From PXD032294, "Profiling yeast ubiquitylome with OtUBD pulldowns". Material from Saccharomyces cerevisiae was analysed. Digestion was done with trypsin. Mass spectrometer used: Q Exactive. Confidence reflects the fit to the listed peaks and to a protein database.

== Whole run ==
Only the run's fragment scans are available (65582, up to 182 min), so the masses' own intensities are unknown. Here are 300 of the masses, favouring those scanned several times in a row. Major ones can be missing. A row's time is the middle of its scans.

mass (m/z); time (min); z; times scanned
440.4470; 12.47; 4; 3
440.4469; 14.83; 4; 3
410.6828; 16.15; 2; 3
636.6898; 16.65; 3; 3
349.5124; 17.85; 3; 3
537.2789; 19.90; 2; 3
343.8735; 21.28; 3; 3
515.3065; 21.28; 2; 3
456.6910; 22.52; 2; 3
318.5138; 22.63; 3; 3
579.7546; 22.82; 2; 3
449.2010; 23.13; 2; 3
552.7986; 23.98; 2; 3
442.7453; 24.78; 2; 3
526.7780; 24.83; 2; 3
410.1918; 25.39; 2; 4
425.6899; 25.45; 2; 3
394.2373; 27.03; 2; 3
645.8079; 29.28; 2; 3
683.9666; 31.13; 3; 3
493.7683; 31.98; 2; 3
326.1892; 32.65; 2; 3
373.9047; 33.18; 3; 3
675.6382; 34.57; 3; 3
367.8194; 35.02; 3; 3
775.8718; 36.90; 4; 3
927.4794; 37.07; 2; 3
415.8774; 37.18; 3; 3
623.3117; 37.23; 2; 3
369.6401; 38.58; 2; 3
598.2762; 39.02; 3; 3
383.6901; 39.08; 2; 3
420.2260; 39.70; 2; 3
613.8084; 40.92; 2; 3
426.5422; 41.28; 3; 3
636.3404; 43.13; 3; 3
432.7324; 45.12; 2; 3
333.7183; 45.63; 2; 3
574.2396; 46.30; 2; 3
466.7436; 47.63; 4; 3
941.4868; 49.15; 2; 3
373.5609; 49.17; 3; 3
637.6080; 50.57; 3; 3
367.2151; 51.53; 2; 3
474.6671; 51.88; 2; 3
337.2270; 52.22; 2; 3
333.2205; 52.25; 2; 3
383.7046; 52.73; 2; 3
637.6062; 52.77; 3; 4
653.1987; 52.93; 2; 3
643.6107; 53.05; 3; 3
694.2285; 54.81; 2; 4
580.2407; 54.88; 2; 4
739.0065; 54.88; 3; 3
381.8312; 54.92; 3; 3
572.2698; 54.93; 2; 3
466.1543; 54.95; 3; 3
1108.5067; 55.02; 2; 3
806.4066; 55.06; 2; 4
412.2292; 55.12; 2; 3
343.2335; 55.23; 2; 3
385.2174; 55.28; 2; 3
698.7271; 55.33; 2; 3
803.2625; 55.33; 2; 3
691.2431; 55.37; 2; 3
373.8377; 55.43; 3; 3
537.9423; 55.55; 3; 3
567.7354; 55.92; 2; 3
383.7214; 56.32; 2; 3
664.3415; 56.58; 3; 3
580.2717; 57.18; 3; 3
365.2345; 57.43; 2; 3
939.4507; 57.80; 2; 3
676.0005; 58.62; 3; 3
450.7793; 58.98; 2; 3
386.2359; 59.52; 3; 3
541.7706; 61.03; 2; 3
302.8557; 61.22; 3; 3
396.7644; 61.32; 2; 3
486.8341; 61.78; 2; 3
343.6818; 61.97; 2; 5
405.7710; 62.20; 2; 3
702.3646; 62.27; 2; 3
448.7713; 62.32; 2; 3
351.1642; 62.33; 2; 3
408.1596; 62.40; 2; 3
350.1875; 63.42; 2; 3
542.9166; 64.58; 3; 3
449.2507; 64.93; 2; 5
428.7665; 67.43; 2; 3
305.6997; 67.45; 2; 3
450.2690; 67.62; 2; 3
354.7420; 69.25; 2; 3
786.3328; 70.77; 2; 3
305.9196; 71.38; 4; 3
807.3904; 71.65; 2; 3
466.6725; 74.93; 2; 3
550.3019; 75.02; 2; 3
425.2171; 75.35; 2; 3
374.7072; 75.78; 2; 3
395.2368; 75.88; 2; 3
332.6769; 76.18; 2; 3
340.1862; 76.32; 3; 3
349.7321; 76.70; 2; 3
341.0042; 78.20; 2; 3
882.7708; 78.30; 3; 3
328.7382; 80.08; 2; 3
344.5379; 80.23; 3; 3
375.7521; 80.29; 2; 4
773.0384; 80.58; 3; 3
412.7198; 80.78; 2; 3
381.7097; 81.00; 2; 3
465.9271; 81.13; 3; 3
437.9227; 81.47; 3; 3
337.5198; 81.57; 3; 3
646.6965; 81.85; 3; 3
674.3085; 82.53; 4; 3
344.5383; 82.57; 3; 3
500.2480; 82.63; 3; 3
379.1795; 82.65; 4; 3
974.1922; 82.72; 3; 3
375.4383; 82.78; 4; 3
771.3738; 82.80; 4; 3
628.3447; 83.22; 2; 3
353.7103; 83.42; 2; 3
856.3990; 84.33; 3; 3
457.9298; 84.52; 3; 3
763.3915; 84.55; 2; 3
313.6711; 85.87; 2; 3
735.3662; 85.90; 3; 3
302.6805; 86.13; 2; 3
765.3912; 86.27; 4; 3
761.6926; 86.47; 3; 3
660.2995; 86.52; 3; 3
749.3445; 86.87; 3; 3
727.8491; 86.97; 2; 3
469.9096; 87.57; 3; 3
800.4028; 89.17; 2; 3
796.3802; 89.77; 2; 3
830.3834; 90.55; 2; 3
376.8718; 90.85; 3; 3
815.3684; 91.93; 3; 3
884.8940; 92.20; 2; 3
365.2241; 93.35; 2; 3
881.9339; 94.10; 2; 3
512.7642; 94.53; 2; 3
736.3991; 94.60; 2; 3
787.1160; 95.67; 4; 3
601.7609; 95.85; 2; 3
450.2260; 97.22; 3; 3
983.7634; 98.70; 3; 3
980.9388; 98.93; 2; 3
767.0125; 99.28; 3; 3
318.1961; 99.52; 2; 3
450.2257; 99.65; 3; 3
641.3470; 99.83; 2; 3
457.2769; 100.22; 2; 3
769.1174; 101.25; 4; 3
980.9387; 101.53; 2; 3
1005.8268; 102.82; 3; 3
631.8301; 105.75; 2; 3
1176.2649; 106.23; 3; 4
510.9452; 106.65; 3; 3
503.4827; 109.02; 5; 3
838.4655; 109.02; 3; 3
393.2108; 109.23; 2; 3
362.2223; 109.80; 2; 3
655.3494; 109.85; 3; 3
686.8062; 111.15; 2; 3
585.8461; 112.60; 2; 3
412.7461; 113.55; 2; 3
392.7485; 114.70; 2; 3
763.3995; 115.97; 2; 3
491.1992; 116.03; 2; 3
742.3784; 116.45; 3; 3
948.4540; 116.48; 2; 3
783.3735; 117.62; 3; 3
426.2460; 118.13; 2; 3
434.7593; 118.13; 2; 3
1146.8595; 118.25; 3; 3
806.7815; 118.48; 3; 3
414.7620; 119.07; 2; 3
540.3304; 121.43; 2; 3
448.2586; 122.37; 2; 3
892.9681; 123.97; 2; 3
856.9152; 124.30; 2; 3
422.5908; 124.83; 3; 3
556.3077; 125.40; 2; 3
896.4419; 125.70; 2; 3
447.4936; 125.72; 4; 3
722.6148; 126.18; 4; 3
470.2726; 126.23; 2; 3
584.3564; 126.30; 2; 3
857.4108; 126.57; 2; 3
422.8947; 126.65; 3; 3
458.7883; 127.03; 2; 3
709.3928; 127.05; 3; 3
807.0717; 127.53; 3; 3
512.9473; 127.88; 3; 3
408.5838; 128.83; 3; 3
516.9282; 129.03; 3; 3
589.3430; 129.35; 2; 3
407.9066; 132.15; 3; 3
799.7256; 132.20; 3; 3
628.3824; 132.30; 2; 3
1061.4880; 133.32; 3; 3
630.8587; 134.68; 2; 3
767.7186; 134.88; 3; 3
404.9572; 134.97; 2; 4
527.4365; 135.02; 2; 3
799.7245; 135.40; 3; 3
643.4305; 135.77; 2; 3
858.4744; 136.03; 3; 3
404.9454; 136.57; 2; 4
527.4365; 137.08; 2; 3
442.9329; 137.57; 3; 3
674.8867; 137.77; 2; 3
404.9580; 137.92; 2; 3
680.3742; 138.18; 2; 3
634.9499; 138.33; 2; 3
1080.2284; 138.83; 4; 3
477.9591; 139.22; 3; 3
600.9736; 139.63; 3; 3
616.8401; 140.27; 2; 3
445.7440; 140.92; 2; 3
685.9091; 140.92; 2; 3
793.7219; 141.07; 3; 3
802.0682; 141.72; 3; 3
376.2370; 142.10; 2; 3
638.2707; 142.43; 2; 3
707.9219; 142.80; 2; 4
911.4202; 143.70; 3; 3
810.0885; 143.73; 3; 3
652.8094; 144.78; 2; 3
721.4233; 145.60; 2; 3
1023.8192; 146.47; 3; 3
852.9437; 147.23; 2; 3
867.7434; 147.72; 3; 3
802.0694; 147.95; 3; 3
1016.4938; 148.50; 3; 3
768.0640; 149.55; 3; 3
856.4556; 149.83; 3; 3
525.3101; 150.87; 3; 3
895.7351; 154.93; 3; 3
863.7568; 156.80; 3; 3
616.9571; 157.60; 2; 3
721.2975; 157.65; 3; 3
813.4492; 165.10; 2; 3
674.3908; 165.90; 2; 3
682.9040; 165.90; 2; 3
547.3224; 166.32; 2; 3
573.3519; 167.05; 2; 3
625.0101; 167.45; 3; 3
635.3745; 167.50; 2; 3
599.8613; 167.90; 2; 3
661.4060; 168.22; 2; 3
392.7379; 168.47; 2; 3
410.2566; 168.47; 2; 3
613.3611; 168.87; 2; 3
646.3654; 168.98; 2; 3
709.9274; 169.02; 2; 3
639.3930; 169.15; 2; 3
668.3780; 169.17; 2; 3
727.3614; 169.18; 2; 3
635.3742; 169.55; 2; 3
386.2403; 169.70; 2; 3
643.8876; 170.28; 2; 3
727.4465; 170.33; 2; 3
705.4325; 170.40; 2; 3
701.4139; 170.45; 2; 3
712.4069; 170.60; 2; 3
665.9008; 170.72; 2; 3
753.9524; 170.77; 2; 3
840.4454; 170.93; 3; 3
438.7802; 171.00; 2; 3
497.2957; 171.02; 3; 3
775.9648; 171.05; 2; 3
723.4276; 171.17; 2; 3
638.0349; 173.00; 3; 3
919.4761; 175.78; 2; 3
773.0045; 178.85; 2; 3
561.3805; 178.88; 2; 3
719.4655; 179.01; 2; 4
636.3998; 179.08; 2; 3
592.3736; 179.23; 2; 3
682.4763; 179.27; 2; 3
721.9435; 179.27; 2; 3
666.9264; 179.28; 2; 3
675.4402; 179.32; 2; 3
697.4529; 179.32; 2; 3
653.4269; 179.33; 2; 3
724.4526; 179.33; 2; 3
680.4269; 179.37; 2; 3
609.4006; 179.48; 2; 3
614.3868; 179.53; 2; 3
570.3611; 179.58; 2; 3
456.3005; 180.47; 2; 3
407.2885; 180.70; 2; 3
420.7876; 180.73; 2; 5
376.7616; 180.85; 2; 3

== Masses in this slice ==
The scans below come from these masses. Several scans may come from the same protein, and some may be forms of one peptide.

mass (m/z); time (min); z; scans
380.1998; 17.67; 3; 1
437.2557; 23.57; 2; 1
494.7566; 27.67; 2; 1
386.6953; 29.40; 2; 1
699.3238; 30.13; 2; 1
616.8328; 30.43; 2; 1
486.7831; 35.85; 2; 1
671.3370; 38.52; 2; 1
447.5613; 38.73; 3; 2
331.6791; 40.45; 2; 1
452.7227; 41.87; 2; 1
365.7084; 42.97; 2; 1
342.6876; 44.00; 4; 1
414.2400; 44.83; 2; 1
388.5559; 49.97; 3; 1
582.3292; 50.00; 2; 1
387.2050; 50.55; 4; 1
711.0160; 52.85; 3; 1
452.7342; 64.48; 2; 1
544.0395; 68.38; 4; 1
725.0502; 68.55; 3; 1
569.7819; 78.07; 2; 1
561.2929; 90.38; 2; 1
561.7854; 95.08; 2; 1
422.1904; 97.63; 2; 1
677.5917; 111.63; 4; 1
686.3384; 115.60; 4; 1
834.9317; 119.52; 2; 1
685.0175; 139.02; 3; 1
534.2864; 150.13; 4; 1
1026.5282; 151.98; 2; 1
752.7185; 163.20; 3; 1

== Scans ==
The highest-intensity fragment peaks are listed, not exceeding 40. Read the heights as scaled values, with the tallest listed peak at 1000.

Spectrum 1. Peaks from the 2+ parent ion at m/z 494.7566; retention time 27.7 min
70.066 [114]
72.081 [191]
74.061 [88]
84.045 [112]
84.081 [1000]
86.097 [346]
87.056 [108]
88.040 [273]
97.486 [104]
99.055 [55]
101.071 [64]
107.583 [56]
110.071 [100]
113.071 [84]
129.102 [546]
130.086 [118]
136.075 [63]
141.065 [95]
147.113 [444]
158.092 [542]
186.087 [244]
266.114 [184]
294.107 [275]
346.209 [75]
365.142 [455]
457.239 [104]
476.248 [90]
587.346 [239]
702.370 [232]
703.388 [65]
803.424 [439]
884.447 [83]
Best candidate: NATDLQQAK, probability 99%
Source protein: Structural maintenance of chromosomes protein 3 (SMC3, P47037)
Peak labels: 84.081 is imm K-17 | 129.102 is y1-18 | 158.092 is a2 | 147.113 is y1 | 803.424 is y7 | 86.097 is imm L/I | 88.040 is imm D | 186.087 is b2 | 587.346 is y5 | 702.370 is y6 | 130.086 is y1-17 | 84.045 is imm Q-17 | 87.056 is a1 | 457.239 is y4-17 | 74.061 is imm T | 346.209 is y3 | 101.071 is imm Q

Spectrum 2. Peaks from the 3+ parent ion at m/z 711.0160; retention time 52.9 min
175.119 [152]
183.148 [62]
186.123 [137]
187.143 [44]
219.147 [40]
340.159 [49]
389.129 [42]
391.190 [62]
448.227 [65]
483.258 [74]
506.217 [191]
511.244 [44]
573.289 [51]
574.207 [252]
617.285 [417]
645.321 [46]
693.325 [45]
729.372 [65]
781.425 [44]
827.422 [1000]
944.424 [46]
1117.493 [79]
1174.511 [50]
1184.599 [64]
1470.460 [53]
Best candidate: KLSEDGVTDGDGKPIPESER with an M+2 precursor, probability 99%
Source protein: Chromatin structure-remodeling complex protein RSC3 (RSC3, Q06639)
Peak labels: 827.422 is y7 | 617.285 is y5 | 175.119 is y1 | 186.123 is GK internal | 1117.493 is b11 | 729.372 is b7 | 1184.599 is y11 | 391.190 is y3 | 573.289 is b5 | 1174.511 is b12 | 944.424 is y18^2+ | 389.129 is SEDG internal

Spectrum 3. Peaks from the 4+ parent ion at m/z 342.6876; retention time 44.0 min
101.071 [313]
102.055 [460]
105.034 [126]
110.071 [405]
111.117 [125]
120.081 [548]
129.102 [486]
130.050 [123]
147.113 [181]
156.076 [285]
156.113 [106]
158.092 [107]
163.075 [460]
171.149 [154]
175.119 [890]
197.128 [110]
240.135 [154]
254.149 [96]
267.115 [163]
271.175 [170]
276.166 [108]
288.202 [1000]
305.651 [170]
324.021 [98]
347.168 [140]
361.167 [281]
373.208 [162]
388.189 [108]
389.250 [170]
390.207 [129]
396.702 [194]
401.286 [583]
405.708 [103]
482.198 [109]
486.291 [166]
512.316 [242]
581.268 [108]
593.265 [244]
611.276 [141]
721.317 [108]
Best candidate: EKSEHQVELIR, probability 90%
Source protein: Protein BMH2 (BMH2, P34730)
Peak labels: 288.202 is y2 | 175.119 is y1 | 401.286 is y3 | 102.055 is a1 | 110.071 is imm H | 101.071 is imm Q | 361.167 is b6-18^2+ | 593.265 is b5-18 | 512.316 is y4-18 | 271.175 is y2-17 | 240.135 is b2-18 | 611.276 is b5 | 482.198 is SEHQ internal | 721.317 is b6-18 | 158.092 is y1-17

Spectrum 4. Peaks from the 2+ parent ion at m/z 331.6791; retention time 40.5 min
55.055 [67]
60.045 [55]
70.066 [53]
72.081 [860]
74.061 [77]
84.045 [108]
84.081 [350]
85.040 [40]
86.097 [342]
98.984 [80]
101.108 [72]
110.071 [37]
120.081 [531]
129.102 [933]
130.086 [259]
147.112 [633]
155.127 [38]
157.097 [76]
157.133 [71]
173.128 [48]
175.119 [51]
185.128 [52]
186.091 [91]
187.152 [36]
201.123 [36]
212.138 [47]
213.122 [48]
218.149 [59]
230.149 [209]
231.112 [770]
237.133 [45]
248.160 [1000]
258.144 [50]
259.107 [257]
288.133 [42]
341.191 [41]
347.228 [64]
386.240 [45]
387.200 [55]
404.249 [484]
Best candidate: not identified

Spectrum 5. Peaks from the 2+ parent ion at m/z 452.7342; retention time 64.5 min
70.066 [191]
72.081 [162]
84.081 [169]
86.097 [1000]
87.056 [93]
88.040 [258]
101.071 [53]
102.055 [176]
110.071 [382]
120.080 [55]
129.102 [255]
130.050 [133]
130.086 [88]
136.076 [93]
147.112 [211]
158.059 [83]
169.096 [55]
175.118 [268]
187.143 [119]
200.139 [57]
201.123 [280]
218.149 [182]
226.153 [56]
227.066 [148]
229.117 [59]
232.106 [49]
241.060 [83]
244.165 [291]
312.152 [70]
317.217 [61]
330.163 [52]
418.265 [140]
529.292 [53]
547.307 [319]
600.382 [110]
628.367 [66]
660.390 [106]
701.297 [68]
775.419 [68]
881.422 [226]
Best candidate: (ac)-SDLETVAK, probability 99%
Source protein: Importin alpha re-exporter (CSE1, P33307)
Peak labels: 86.097 is imm L/I | 547.307 is y5 | 201.123 is y2-17 | 88.040 is imm D | 129.102 is y1-18 | 147.112 is y1 | 218.149 is y2 | 102.055 is a1 | 84.081 is imm K-17 | 72.081 is imm V | 227.066 is b2-18 | 418.265 is y4 | 130.050 is b1 | 660.390 is y6 | 130.086 is y1-17 | 775.419 is y7 | 317.217 is y3 | 229.117 is DL internal | 200.139 is y2-18 | 529.292 is y5-18 | 330.163 is a3

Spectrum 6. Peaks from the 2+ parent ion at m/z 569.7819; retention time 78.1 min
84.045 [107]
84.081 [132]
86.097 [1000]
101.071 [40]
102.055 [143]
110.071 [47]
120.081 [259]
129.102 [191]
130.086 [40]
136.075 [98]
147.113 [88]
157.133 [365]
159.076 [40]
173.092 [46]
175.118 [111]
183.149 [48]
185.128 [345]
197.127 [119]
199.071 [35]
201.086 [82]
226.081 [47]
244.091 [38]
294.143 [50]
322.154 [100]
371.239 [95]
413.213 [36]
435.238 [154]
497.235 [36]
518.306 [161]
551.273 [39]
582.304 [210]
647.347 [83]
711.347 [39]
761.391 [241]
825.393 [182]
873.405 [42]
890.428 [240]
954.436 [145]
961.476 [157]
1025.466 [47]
Best candidate: LAENEFLM(ox)R, probability 99%
Source protein: Importin alpha re-exporter (CSE1, P33307)
Peak labels: 86.097 is imm L/I | 157.133 is a2 | 185.128 is b2 | 120.081 is imm F | 761.391 is y6-64 | 890.428 is y7-64 | 582.304 is y4 | 825.393 is y6 | 518.306 is y4-64 | 961.476 is y8-64 | 435.238 is y3 | 954.436 is y7 | 102.055 is imm E | 175.118 is y1 | 84.045 is imm E-18 | 322.154 is y2 | 371.239 is y3-64 | 647.347 is y5-64 | 201.086 is AE internal | 1025.466 is y8 | 226.081 is EN-18 internal | 173.092 is AE-28 internal | 711.347 is y5 | 244.091 is EN internal

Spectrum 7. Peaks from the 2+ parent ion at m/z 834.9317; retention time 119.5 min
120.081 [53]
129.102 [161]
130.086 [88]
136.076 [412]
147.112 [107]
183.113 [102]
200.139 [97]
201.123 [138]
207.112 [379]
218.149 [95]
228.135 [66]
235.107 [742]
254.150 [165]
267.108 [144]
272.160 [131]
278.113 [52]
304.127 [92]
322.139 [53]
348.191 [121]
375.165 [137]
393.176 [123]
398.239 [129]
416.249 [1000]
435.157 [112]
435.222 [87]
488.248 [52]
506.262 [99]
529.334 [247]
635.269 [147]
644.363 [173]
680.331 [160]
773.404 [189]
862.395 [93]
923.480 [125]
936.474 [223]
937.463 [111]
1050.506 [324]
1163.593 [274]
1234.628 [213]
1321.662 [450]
Best candidate: YAISALNYEDLPTAK, probability 99%
Source protein: Vacuolar protein sorting-associated protein VTA1 (VTA1, Q06263)
Peak labels: 416.249 is y4 | 235.107 is b2 | 1321.662 is y12 | 136.076 is imm Y | 207.112 is a2 | 1050.506 is y9 | 1163.593 is y10 | 529.334 is y5 | 936.474 is y8 | 1234.628 is y11 | 773.404 is y7 | 644.363 is y6 | 254.150 is AIS-18 internal | 129.102 is y1-18 | 201.123 is y2-17 | 272.160 is AIS internal | 398.239 is y4-18 | 348.191 is b3 | 147.112 is y1 | 506.262 is b5 | 200.139 is y2-18 | 218.149 is y2 | 130.086 is y1-17 | 435.222 is b4 | 228.135 is LN internal | 488.248 is b5-18 | 278.113 is NY internal

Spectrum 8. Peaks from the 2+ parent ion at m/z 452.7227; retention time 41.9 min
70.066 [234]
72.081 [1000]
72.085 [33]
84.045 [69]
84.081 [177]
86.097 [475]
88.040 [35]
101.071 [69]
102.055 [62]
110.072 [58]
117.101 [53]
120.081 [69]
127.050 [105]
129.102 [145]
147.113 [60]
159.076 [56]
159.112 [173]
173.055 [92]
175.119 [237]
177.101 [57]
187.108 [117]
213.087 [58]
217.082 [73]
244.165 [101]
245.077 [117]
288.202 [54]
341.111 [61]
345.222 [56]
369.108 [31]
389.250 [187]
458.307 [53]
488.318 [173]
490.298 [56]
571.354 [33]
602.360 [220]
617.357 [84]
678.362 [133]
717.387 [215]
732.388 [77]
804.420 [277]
Best candidate: GDDEVTIR, probability 99%
Source protein: Structural maintenance of chromosomes protein 3 (SMC3, P47037)
Peak labels: 72.081 is imm V | 86.097 is imm L/I | 175.119 is y1 | 389.250 is y3 | 488.318 is y4 | 245.077 is DE internal | 173.055 is b2 | 617.357 is y5 | 732.388 is y6 | 217.082 is DE-28 internal | 84.045 is imm E-18 | 102.055 is imm E | 288.202 is y2 | 88.040 is imm D
Looks chimeric with: VSDGSLVAR, 2+, precursor 452.25. Ions: 187.108 is b2 | 345.222 is y3 | 458.307 is y4 | 602.360 is y6 | 717.387 is y7 | 804.420 is y8

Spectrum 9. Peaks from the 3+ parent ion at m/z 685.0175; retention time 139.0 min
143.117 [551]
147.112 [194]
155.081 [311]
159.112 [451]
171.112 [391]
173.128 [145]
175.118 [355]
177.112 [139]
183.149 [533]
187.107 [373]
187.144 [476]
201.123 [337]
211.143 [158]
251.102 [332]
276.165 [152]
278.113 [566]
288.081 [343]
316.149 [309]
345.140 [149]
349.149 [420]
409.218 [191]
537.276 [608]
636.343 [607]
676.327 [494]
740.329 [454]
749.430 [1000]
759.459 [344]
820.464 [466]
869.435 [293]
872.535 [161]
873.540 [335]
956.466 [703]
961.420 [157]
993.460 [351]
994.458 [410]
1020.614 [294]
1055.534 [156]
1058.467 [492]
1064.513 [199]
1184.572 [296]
Best candidate: GLDTQFLQDNTALVQAYR, probability 90%
Source protein: Pre-mRNA-processing factor 39 (PRP39, P39682)
Peak labels: 749.430 is y6 | 537.276 is y4 | 636.343 is y5 | 143.117 is a2 | 820.464 is y7 | 171.112 is b2 | 175.118 is y1 | 409.218 is y3 | 345.140 is DTQ internal

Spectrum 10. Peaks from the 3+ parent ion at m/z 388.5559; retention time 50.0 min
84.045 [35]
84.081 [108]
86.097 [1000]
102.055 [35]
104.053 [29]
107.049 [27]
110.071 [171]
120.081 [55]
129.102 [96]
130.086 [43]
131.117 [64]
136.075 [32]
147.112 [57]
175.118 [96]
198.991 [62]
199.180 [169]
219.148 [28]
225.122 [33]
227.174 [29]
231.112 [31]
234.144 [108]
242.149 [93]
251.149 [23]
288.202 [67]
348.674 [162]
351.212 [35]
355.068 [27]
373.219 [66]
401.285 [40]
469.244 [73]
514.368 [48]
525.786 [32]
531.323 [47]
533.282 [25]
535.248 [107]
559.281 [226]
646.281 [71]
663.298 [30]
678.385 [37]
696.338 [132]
Best candidate: IIGAIHGEPTR, probability 99%
Source protein: Leucine aminopeptidase 2 (LAP2, Q10740)
Peak labels: 86.097 is imm L/I | 559.281 is y5 | 110.071 is imm H | 199.180 is a2 | 348.674 is y6^2+ | 696.338 is y6 | 175.118 is y1 | 242.149 is IGA internal | 469.244 is y9^2+ | 373.219 is y3 | 102.055 is imm E | 84.045 is imm E-18 | 525.786 is y10^2+ | 227.174 is b2 | 251.149 is IH internal

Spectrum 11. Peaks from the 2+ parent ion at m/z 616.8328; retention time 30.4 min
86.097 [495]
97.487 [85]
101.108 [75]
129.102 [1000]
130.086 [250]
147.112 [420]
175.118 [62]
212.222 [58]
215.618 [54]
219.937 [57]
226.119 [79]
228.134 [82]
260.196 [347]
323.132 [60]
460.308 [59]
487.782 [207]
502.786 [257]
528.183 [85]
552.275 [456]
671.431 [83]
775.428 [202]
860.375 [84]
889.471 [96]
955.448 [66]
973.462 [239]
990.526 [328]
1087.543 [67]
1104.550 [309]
Best candidate: KNTNSNNSILK, probability 99%
Source protein: Protein transport protein SBH1 (SBH1, P52870)
Peak labels: 129.102 is y1-18 | 86.097 is imm L/I | 147.112 is y1 | 260.196 is y2 | 990.526 is y9 | 1104.550 is y10 | 130.086 is y1-17 | 973.462 is b9 | 775.428 is y7 | 889.471 is y8 | 860.375 is b8 | 226.119 is b2-17 | 101.108 is a1 | 1087.543 is y10-17 | 955.448 is b9-18 | 460.308 is y4

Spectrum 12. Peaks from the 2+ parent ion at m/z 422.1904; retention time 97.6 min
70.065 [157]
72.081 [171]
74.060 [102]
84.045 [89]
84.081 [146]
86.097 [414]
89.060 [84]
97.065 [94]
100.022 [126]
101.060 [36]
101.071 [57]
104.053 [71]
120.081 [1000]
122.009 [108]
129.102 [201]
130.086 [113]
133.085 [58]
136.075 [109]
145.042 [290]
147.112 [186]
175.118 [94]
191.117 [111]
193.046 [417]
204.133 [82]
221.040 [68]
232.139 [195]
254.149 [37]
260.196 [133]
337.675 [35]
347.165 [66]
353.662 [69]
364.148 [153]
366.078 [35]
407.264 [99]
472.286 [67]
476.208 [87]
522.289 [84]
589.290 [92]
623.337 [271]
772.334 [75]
Best candidate: AC(mmts)TDFLK, probability 99%
Source protein: Importin alpha re-exporter (CSE1, P33307)
Peak labels: 120.081 is imm F | 193.046 is a2 | 86.097 is imm L/I | 623.337 is y5 | 129.102 is y1-18 | 147.112 is y1 | 364.148 is TDF internal | 84.081 is imm K-17 | 260.196 is y2 | 130.086 is y1-17 | 74.060 is imm T | 407.264 is y3 | 522.289 is y4 | 772.334 is y6 | 221.040 is b2 | 366.078 is C(mmts)TD internal

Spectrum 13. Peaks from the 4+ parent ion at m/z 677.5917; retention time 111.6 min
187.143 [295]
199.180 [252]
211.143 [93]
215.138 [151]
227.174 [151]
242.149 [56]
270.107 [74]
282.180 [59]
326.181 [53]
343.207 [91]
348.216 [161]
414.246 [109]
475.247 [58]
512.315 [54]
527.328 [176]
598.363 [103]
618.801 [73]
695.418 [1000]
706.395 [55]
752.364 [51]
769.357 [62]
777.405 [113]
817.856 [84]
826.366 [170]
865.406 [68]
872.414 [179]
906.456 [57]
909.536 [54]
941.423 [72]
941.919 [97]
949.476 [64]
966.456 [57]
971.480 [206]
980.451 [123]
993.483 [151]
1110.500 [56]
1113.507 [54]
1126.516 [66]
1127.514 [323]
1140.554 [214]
Best candidate: LRLEGHENTGEGNEDFTLPAIAPAR, probability 90%
Source protein: Cell division control protein 12 (CDC12, P32468)
Peak labels: 695.418 is y7 | 187.143 is TL-28 internal | 527.328 is y5 | 826.366 is b15^2+ | 348.216 is y7^2+ | 215.138 is TL internal | 414.246 is y4 | 598.363 is y6 | 941.919 is b17-17^2+ | 211.143 is LP internal | 343.207 is y3 | 817.856 is b15-17^2+ | 618.801 is b11^2+ | 941.423 is b17-18^2+ | 949.476 is b8 | 282.180 is LPA internal | 475.247 is b8^2+ | 706.395 is b6 | 512.315 is b4 | 909.536 is y9 | 326.181 is y3-17

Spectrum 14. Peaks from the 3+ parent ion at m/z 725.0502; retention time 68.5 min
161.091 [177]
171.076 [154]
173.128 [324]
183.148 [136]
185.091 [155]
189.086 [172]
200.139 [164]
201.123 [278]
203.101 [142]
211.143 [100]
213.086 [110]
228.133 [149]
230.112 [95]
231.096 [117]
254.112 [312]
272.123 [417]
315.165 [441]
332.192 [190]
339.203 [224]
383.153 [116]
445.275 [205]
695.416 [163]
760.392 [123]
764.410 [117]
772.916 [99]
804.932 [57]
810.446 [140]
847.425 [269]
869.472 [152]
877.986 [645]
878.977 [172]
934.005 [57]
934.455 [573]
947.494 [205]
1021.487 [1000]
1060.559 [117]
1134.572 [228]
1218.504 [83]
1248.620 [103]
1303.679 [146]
Best candidate: STTEPIQLNNKHDLHLGQK, probability 99%
Source protein: Transposon Ty1-PR1 Gag-Pol polyprotein (TY1B-PR1, P0C2I9) (or a close relative)
Peak labels: 877.986 is y15^2+ | 315.165 is y3-17 | 272.123 is b3-18 | 339.203 is PIQ internal | 445.275 is y4 | 947.494 is y8 | 332.192 is y3 | 161.091 is a2 | 189.086 is b2 | 200.139 is LN-28 internal | 695.416 is y6 | 185.091 is TT-18 internal | 171.076 is b2-18 | 869.472 is y15-17^2+ | 228.133 is LN internal | 1303.679 is y11 | 203.101 is TT internal | 810.446 is y7 | 183.148 is PI-28 internal | 764.410 is y13-17^2+ | 231.096 is TE internal | 213.086 is TE-18 internal | 211.143 is PI internal | 772.916 is y13^2+

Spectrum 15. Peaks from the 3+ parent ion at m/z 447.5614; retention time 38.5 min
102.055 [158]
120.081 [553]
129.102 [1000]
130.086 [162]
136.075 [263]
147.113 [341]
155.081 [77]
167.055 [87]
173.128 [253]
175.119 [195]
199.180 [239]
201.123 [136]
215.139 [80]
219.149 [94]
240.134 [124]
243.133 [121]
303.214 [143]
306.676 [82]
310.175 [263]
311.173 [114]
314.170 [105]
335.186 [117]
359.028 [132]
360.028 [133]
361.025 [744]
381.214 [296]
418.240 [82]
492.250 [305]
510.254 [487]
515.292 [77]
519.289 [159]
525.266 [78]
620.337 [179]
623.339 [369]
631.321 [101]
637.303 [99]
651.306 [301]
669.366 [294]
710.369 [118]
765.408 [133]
Best candidate: EKATNSSLEAYK, probability 99%
Source protein: Protein BMH2 (BMH2, P34730)
Peak labels: 129.102 is y1-18 | 510.254 is y4 | 623.339 is y5 | 147.113 is y1 | 381.214 is y3 | 310.175 is y2 | 136.075 is imm Y | 130.086 is y1-17 | 102.055 is a1 | 240.134 is b2-18 | 710.369 is y6 | 311.173 is b3-18 | 314.170 is LEA internal

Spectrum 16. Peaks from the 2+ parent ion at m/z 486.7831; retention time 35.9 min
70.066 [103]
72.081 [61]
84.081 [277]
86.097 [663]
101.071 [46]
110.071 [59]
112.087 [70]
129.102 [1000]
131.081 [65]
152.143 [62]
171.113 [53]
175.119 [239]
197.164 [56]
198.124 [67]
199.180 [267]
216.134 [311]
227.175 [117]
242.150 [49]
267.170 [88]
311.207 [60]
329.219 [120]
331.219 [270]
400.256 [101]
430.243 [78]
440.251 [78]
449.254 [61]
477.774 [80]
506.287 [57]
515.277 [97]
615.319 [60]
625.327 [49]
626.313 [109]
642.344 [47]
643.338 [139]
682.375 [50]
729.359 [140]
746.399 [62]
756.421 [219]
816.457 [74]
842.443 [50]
Best candidate: LLNSVDRR, probability 95%
Source protein: Leucine aminopeptidase 2 (LAP2, Q10740)
Peak labels: 86.097 is imm L/I | 331.219 is y2 | 199.180 is a2 | 175.119 is y1 | 729.359 is y6-17 | 227.175 is b2 | 477.774 is precursor-18^2+ | 430.243 is y7^2+ | 112.087 is imm R-17 | 746.399 is y6 | 72.081 is imm V | 615.319 is y5-17 | 842.443 is y7-17 | 625.327 is b6-17 | 642.344 is b6

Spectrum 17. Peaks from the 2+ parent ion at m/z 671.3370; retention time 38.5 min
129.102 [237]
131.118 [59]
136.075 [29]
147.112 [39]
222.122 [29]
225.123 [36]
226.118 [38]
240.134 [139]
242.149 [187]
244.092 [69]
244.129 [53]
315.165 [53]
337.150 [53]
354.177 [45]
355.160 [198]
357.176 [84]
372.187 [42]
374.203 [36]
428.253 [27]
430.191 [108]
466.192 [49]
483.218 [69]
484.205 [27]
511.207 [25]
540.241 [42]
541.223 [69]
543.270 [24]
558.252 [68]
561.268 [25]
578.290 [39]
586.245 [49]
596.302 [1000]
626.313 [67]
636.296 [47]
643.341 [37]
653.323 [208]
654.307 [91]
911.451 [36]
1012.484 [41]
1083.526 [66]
Best candidate: EKATNSSLEAYK with an M+1 precursor, probability 85%
Source protein: Protein BMH2 (BMH2, P34730)
Peak labels: 129.102 is y1-18 | 240.134 is b2-18 | 1083.526 is y10 | 1012.484 is y9 | 147.112 is y1 | 911.451 is y8 | 136.075 is imm Y

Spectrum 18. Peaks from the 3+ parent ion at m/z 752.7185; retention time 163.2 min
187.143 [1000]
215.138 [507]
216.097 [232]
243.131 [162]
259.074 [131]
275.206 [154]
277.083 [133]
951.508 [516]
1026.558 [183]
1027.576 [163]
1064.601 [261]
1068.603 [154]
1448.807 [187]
Best candidate: SQEM(ox)TALATELLDTIEAFKK with an M+1 precursor, probability 60%
Source protein: Vacuolar protein sorting-associated protein VTA1 (VTA1, Q06263), if the peptide is right
Peak labels: 951.508 is y8 | 1064.601 is y9 | 216.097 is b2 | 275.206 is y2

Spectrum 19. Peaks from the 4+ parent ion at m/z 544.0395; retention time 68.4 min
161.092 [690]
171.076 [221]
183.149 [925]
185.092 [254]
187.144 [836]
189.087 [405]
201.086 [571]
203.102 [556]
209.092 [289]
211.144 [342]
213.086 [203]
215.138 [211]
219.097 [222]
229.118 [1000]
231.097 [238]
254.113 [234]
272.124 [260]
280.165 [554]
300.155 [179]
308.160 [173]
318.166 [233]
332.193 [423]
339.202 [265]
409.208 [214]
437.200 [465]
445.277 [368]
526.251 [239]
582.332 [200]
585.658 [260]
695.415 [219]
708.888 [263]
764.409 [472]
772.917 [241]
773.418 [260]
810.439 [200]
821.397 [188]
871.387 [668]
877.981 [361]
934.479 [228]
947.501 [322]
The same neutral mass as scan 14, in a different charge state and at about the same time. The peaks in common include that scan's b2, y3, y4, y6, y7, y8, y13^2+ and y15^2+.
Best candidate: STTEPIQLNNKHDLHLGQK, probability 99%
Source protein: Transposon Ty1-PR1 Gag-Pol polyprotein (TY1B-PR1, P0C2I9) (or a close relative)
Peak labels: 161.092 is a2 | 764.409 is y13-17^2+ | 332.193 is y3 | 189.087 is b2 | 445.277 is y4 | 877.981 is y15^2+ | 947.501 is y8 | 339.202 is PIQ internal | 708.888 is y12^2+ | 773.418 is y13^2+ isotope | 272.124 is b3-18 | 585.658 is y15^3+ | 772.917 is y13^2+ | 171.076 is b2-18 | 695.415 is y6 | 810.439 is y7 | 582.332 is y5

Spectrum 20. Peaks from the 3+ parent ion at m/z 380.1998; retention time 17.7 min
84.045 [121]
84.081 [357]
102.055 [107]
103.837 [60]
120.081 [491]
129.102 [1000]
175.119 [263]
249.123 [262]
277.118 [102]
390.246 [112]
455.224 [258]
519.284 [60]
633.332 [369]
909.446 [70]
Best candidate: TKFENESKR, probability 99%
Source protein: Nitrogen permease reactivator protein (NPR1, P22211)
Peak labels: 120.081 is imm F | 633.332 is y5 | 84.081 is imm K-17 | 175.119 is y1 | 249.123 is FE-28 internal | 455.224 is y7^2+ | 84.045 is imm E-18 | 390.246 is y3 | 102.055 is imm E | 277.118 is FE internal | 909.446 is y7 | 519.284 is y4

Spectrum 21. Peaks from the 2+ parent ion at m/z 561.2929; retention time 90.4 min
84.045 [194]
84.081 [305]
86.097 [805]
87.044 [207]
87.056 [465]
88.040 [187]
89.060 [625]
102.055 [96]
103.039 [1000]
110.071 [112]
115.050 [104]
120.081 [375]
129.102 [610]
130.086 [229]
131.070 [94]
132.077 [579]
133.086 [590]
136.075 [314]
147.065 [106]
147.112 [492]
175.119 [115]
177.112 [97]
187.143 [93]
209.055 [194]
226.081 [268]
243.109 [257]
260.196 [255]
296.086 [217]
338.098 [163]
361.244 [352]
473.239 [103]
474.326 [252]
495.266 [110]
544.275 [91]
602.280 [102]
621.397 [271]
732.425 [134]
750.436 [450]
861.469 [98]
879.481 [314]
Best candidate: NQEEFLTIK, probability 99%
Source protein: Chromatin structure-remodeling complex protein RSC3 (RSC3, Q06639)
Peak labels: 86.097 is imm L/I | 129.102 is y1-18 | 147.112 is y1 | 87.056 is a1 | 750.436 is y6 | 120.081 is imm F | 361.244 is y3 | 879.481 is y7 | 84.081 is imm K-17 | 621.397 is y5 | 226.081 is b2-17 | 243.109 is b2 | 260.196 is y2 | 474.326 is y4 | 130.086 is y1-17 | 84.045 is imm E-18 | 732.425 is y6-18 | 495.266 is y8-18^2+ | 861.469 is y7-18 | 102.055 is imm E

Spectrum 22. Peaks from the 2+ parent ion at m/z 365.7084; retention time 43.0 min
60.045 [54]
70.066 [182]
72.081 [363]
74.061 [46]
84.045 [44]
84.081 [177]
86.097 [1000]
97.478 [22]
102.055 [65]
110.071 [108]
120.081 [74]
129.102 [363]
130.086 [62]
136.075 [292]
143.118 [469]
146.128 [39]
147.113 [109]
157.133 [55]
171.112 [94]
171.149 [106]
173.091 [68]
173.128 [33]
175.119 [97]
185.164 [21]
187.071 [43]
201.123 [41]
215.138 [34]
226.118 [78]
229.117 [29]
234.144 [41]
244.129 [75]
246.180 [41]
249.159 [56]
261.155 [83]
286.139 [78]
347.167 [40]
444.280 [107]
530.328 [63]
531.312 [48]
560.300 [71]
Best candidate: no reliable match

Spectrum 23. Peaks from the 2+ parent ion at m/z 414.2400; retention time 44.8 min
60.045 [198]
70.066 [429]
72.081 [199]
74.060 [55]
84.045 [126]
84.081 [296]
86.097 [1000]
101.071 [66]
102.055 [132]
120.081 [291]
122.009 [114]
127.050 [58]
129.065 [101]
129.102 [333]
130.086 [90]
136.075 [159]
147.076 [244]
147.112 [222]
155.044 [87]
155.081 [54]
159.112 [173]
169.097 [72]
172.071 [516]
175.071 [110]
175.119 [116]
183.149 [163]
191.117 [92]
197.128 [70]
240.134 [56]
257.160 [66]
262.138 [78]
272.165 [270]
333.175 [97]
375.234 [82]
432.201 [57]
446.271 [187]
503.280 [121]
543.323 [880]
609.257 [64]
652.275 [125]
Best candidate: GNIPAVTR, probability 99%
Source protein: Importin alpha re-exporter (CSE1, P33307)
Peak labels: 86.097 is imm L/I | 543.323 is y5 | 172.071 is b2 | 70.066 is imm P | 272.165 is y5^2+ | 72.081 is imm V | 446.271 is y4 | 175.119 is y1 | 155.044 is b2-17 | 375.234 is y3 | 169.097 is PA internal | 257.160 is a3 | 74.060 is imm T

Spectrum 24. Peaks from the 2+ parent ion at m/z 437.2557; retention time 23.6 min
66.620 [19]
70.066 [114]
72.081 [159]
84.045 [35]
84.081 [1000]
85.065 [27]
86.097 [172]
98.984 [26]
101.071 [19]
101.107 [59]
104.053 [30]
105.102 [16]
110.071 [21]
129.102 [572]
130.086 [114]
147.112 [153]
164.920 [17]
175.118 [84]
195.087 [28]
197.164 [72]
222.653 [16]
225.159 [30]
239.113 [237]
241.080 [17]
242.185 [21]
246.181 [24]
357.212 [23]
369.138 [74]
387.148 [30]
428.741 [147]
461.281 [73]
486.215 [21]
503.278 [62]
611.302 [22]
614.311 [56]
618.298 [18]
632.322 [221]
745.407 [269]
Best candidate: KLEEQVK, probability 90%
Source protein: Cell division control protein 12 (CDC12, P32468)
Peak labels: 84.081 is imm K-17 | 129.102 is y1-18 | 745.407 is y6 | 632.322 is y5 | 86.097 is imm L/I | 72.081 is imm V | 147.112 is y1 | 428.741 is precursor-17^2+ | 130.086 is y1-17 | 369.138 is EEQ-18 internal | 503.278 is y4 | 101.107 is a1 | 614.311 is y5-18 | 84.045 is imm E-18 | 387.148 is EEQ internal | 225.159 is b2-17 | 246.181 is y2 | 357.212 is y3-17 | 611.302 is b5-17 | 486.215 is EEQV internal | 242.185 is b2 | 101.071 is imm Q

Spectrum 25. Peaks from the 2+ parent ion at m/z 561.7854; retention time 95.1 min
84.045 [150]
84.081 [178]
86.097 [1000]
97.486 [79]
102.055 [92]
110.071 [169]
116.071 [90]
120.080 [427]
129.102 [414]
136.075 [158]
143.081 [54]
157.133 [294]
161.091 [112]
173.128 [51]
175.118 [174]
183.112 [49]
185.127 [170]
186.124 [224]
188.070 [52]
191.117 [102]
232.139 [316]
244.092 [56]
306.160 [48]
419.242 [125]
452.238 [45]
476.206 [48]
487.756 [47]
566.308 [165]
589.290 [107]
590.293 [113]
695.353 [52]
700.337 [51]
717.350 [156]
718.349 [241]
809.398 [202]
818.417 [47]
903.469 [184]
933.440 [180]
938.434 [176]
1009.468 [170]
Compared with scan 6, the neutral mass is about 15.99 Da lighter. The peaks in common include that scan's b2 and y1. Moved by the same mass: scan 6's y2 to 306.160, y3 to 419.242, y4 to 566.308, y5 to 695.353, y6 to 809.398.
Best candidate: LAENEFLMR, probability 99%
Source protein: Importin alpha re-exporter (CSE1, P33307)
Peak labels: 86.097 is imm L/I | 120.080 is imm F | 157.133 is a2 | 809.398 is y6 | 938.434 is y7 | 175.118 is y1 | 185.127 is b2 | 1009.468 is y8 | 566.308 is y4 | 84.045 is imm E-18 | 419.242 is y3 | 102.055 is imm E | 244.092 is EN internal | 695.353 is y5 | 306.160 is y2

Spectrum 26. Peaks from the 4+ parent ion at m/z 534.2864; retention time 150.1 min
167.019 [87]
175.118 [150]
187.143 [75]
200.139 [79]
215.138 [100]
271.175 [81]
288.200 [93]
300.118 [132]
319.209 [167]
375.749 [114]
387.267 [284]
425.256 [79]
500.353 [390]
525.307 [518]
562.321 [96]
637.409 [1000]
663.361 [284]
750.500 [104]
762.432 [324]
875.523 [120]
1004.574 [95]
Best candidate: WGNILGVNEFEIVTHHLR, probability 90%
Source protein: Mitochondrial metal transporter 1 (MMT1, Q03218)
Peak labels: 762.432 is y6 | 663.361 is y5 | 175.118 is y1 | 875.523 is y7 | 562.321 is y4 | 1004.574 is y8 | 288.200 is y2 | 271.175 is y2-17 | 425.256 is y3

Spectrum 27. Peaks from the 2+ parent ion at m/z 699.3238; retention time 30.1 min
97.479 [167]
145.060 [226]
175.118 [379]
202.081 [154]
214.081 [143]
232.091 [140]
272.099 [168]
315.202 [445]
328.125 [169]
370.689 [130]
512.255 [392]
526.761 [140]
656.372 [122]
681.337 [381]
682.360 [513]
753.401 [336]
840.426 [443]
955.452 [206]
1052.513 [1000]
Best candidate: SGSNPDSAAVEHAR, probability 99%
Source protein: Cell division control protein 12 (CDC12, P32468)
Peak labels: 1052.513 is y10 | 682.360 is y6 | 840.426 is y8 | 512.255 is y4 | 175.118 is y1 | 753.401 is y7 | 145.060 is b2 | 955.452 is y9 | 328.125 is b4-18 | 202.081 is SN internal | 214.081 is b3-18 | 232.091 is b3 | 526.761 is y10^2+

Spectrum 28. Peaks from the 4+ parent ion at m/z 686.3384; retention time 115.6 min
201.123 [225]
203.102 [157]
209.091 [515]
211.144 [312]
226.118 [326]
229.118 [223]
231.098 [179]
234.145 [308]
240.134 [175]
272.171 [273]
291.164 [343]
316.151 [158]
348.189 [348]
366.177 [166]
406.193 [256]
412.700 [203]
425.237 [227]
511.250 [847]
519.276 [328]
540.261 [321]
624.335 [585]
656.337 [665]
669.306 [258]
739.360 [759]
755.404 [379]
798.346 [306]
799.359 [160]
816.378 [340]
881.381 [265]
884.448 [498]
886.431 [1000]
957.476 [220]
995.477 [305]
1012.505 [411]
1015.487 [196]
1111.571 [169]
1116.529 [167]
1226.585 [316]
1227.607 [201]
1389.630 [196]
Best candidate: NKSDELHLDTSYLDVQEVHIDGSK, probability 90%
Source protein: Leucine aminopeptidase 2 (LAP2, Q10740)
Peak labels: 656.337 is y6 | 884.448 is y8 | 1012.505 is y9 | 755.404 is y7 | 291.164 is y3 | 816.378 is b14^2+ | 519.276 is y5 | 226.118 is b2-17 | 234.145 is y2 | 995.477 is y9-17 | 406.193 is y4 | 412.700 is b7^2+ | 1111.571 is y10 | 366.177 is HLD internal

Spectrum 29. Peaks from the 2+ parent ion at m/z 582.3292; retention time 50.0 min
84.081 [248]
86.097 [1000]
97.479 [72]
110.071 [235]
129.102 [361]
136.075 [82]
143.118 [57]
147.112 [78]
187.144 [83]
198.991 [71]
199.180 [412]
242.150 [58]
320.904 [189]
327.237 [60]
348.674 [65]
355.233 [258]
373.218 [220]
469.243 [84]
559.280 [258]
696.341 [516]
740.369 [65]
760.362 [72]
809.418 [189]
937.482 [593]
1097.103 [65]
The same neutral mass as scan 10, at another charge and at about the same time. Shared peaks include that scan's y3, y5, y6, y6^2+ and y9^2+.
Best candidate: IIGAIHGEPTR, probability 99%
Source protein: Leucine aminopeptidase 2 (LAP2, Q10740)
Peak labels: 86.097 is imm L/I | 937.482 is y9 | 696.341 is y6 | 199.180 is a2 | 355.233 is b4 | 559.280 is y5 | 110.071 is imm H | 373.218 is y3 | 809.418 is y7 | 469.243 is y9^2+ | 348.674 is y6^2+ | 327.237 is a4 | 242.150 is IGA internal

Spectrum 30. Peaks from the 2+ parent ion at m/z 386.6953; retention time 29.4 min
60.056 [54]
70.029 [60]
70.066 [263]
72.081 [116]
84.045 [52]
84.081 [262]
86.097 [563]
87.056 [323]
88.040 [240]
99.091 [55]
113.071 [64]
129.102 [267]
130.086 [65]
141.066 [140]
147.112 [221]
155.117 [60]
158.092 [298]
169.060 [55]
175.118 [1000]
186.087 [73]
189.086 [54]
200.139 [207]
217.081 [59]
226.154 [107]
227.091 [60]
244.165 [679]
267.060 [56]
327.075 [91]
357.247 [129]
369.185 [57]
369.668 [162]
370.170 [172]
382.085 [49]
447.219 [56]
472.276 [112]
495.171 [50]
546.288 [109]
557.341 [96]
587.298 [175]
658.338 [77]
Best candidate: GQDVEPK, probability 70%
Source protein: Oxysterol-binding protein homolog 3 (OSH3, P38713), if the peptide is right
Peak labels: 244.165 is y2 | 158.092 is a2 | 129.102 is y1-18 | 70.066 is imm P | 84.081 is imm K-17 | 88.040 is imm D | 147.112 is y1 | 587.298 is y5 | 72.081 is imm V | 472.276 is y4 | 226.154 is y2-18 | 186.087 is b2 | 130.086 is y1-17 | 169.060 is b2-17 | 84.045 is imm E-18

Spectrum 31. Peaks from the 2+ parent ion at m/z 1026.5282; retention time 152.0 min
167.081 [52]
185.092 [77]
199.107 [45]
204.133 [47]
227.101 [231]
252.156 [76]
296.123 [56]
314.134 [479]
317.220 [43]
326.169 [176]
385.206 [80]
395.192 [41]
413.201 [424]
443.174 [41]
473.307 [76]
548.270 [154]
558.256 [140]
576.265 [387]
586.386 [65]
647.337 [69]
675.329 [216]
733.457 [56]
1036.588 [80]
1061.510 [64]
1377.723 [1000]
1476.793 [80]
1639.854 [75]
Best candidate: SPEVYVPEDTTTFLGVIGK, probability 99%
Source protein: Inhibitory regulator protein IRA2 (IRA2, P19158)
Peak labels: 1377.723 is y13 | 314.134 is b3 | 413.201 is b4 | 576.265 is b5 | 227.101 is PE internal | 675.329 is b6 | 326.169 is PEV internal | 548.270 is a5 | 558.256 is b5-18 | 1036.588 is y10 | 1476.793 is y14 | 385.206 is a4 | 185.092 is b2 | 473.307 is y5 | 1639.854 is y15 | 647.337 is a6 | 586.386 is y6 | 296.123 is b3-18 | 733.457 is y7 | 167.081 is b2-18 | 204.133 is y2 | 199.107 is PE-28 internal | 317.220 is y3 | 443.174 is PEDT internal | 395.192 is b4-18

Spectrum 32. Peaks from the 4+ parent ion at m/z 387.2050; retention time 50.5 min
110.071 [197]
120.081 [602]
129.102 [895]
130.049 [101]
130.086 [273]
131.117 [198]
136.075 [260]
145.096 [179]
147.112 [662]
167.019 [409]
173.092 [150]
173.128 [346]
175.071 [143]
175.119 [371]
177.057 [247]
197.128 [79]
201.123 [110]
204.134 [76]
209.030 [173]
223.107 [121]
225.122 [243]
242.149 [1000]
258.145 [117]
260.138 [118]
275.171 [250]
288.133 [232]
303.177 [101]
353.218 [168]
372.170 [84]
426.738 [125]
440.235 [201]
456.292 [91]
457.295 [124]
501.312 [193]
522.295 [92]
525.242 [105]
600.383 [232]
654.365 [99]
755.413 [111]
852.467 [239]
Best candidate: DSLSYKPTTLHQR, probability 99%
Source protein: Oxysterol-binding protein homolog 3 (OSH3, P38713)
Peak labels: 175.119 is y1 | 136.075 is imm Y | 852.467 is y7 | 440.235 is y3 | 110.071 is imm H | 175.071 is a2 | 426.738 is y7^2+ | 755.413 is y6 | 303.177 is y2 | 654.365 is y5

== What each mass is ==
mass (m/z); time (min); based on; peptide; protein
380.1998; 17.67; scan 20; TKFENESKR; NPR1
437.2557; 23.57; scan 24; KLEEQVK; CDC12
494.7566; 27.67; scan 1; NATDLQQAK; SMC3
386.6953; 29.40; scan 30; GQDVEPK (uncertain); OSH3, if the peptide is right
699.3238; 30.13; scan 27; SGSNPDSAAVEHAR; CDC12
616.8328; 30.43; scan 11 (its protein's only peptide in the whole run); KNTNSNNSILK; SBH1 (rests on one peptide)
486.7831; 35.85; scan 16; LLNSVDRR; LAP2
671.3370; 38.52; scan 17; EKATNSSLEAYK with an M+1 precursor; BMH2
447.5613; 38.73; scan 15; EKATNSSLEAYK; BMH2
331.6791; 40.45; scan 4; unknown; -
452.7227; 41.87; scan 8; GDDEVTIR; SMC3
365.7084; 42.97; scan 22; unknown; -
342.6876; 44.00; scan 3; EKSEHQVELIR; BMH2
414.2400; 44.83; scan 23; GNIPAVTR; CSE1
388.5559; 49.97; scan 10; IIGAIHGEPTR; LAP2
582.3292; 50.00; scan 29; IIGAIHGEPTR; LAP2
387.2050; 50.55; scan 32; DSLSYKPTTLHQR; OSH3
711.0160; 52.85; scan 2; KLSEDGVTDGDGKPIPESER with an M+2 precursor; RSC3
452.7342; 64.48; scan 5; (ac)-SDLETVAK; CSE1
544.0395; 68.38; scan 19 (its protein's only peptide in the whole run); STTEPIQLNNKHDLHLGQK; TY1B-PR1 (or a close relative) (rests on one peptide)
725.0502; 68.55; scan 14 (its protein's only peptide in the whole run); STTEPIQLNNKHDLHLGQK; TY1B-PR1 (or a close relative) (rests on one peptide)
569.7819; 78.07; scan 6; LAENEFLM(ox)R; CSE1
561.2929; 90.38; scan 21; NQEEFLTIK; RSC3
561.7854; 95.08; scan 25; LAENEFLMR; CSE1
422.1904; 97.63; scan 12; AC(mmts)TDFLK; CSE1
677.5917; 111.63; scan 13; LRLEGHENTGEGNEDFTLPAIAPAR; CDC12
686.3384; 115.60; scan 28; NKSDELHLDTSYLDVQEVHIDGSK; LAP2
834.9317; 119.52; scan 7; YAISALNYEDLPTAK; VTA1
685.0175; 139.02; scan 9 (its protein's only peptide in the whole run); GLDTQFLQDNTALVQAYR; PRP39 (rests on one peptide)
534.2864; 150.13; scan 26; WGNILGVNEFEIVTHHLR; MMT1
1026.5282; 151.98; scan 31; SPEVYVPEDTTTFLGVIGK; IRA2
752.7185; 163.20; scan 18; SQEM(ox)TALATELLDTIEAFKK with an M+1 precursor (uncertain); VTA1, if the peptide is right

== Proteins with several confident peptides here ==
- Scans 1 and 8: 2 peptides of Structural maintenance of chromosomes protein 3 (SMC3, P47037). These scans cover residues 99-106 and 292-300 of its 1230 residues.
- Scans 2 and 21: 2 peptides of Chromatin structure-remodeling complex protein RSC3 (RSC3, Q06639). These scans cover residues 223-231 and 234-253 of its 885 residues.
- Scans 3, 15 and 17: 2 peptides of Protein BMH2 (BMH2, P34730). These scans cover residues 75-85 and 144-155 of its 273 residues.
- Scans 5, 6, 12, 23 and 25: 4 peptides of Importin alpha re-exporter (CSE1, P33307). These scans cover residues 2-9, 380-386, 567-575 and 696-703 of its 960 residues.
- Scans 10, 16, 28 and 29: 3 peptides of Leucine aminopeptidase 2 (LAP2, Q10740). These scans cover residues 101-124, 373-383 and 637-644 of its 671 residues.
- Scans 13, 24 and 27: 3 peptides of Cell division control protein 12 (CDC12, P32468). These scans cover residues 222-235, 310-334 and 391-397 of its 407 residues.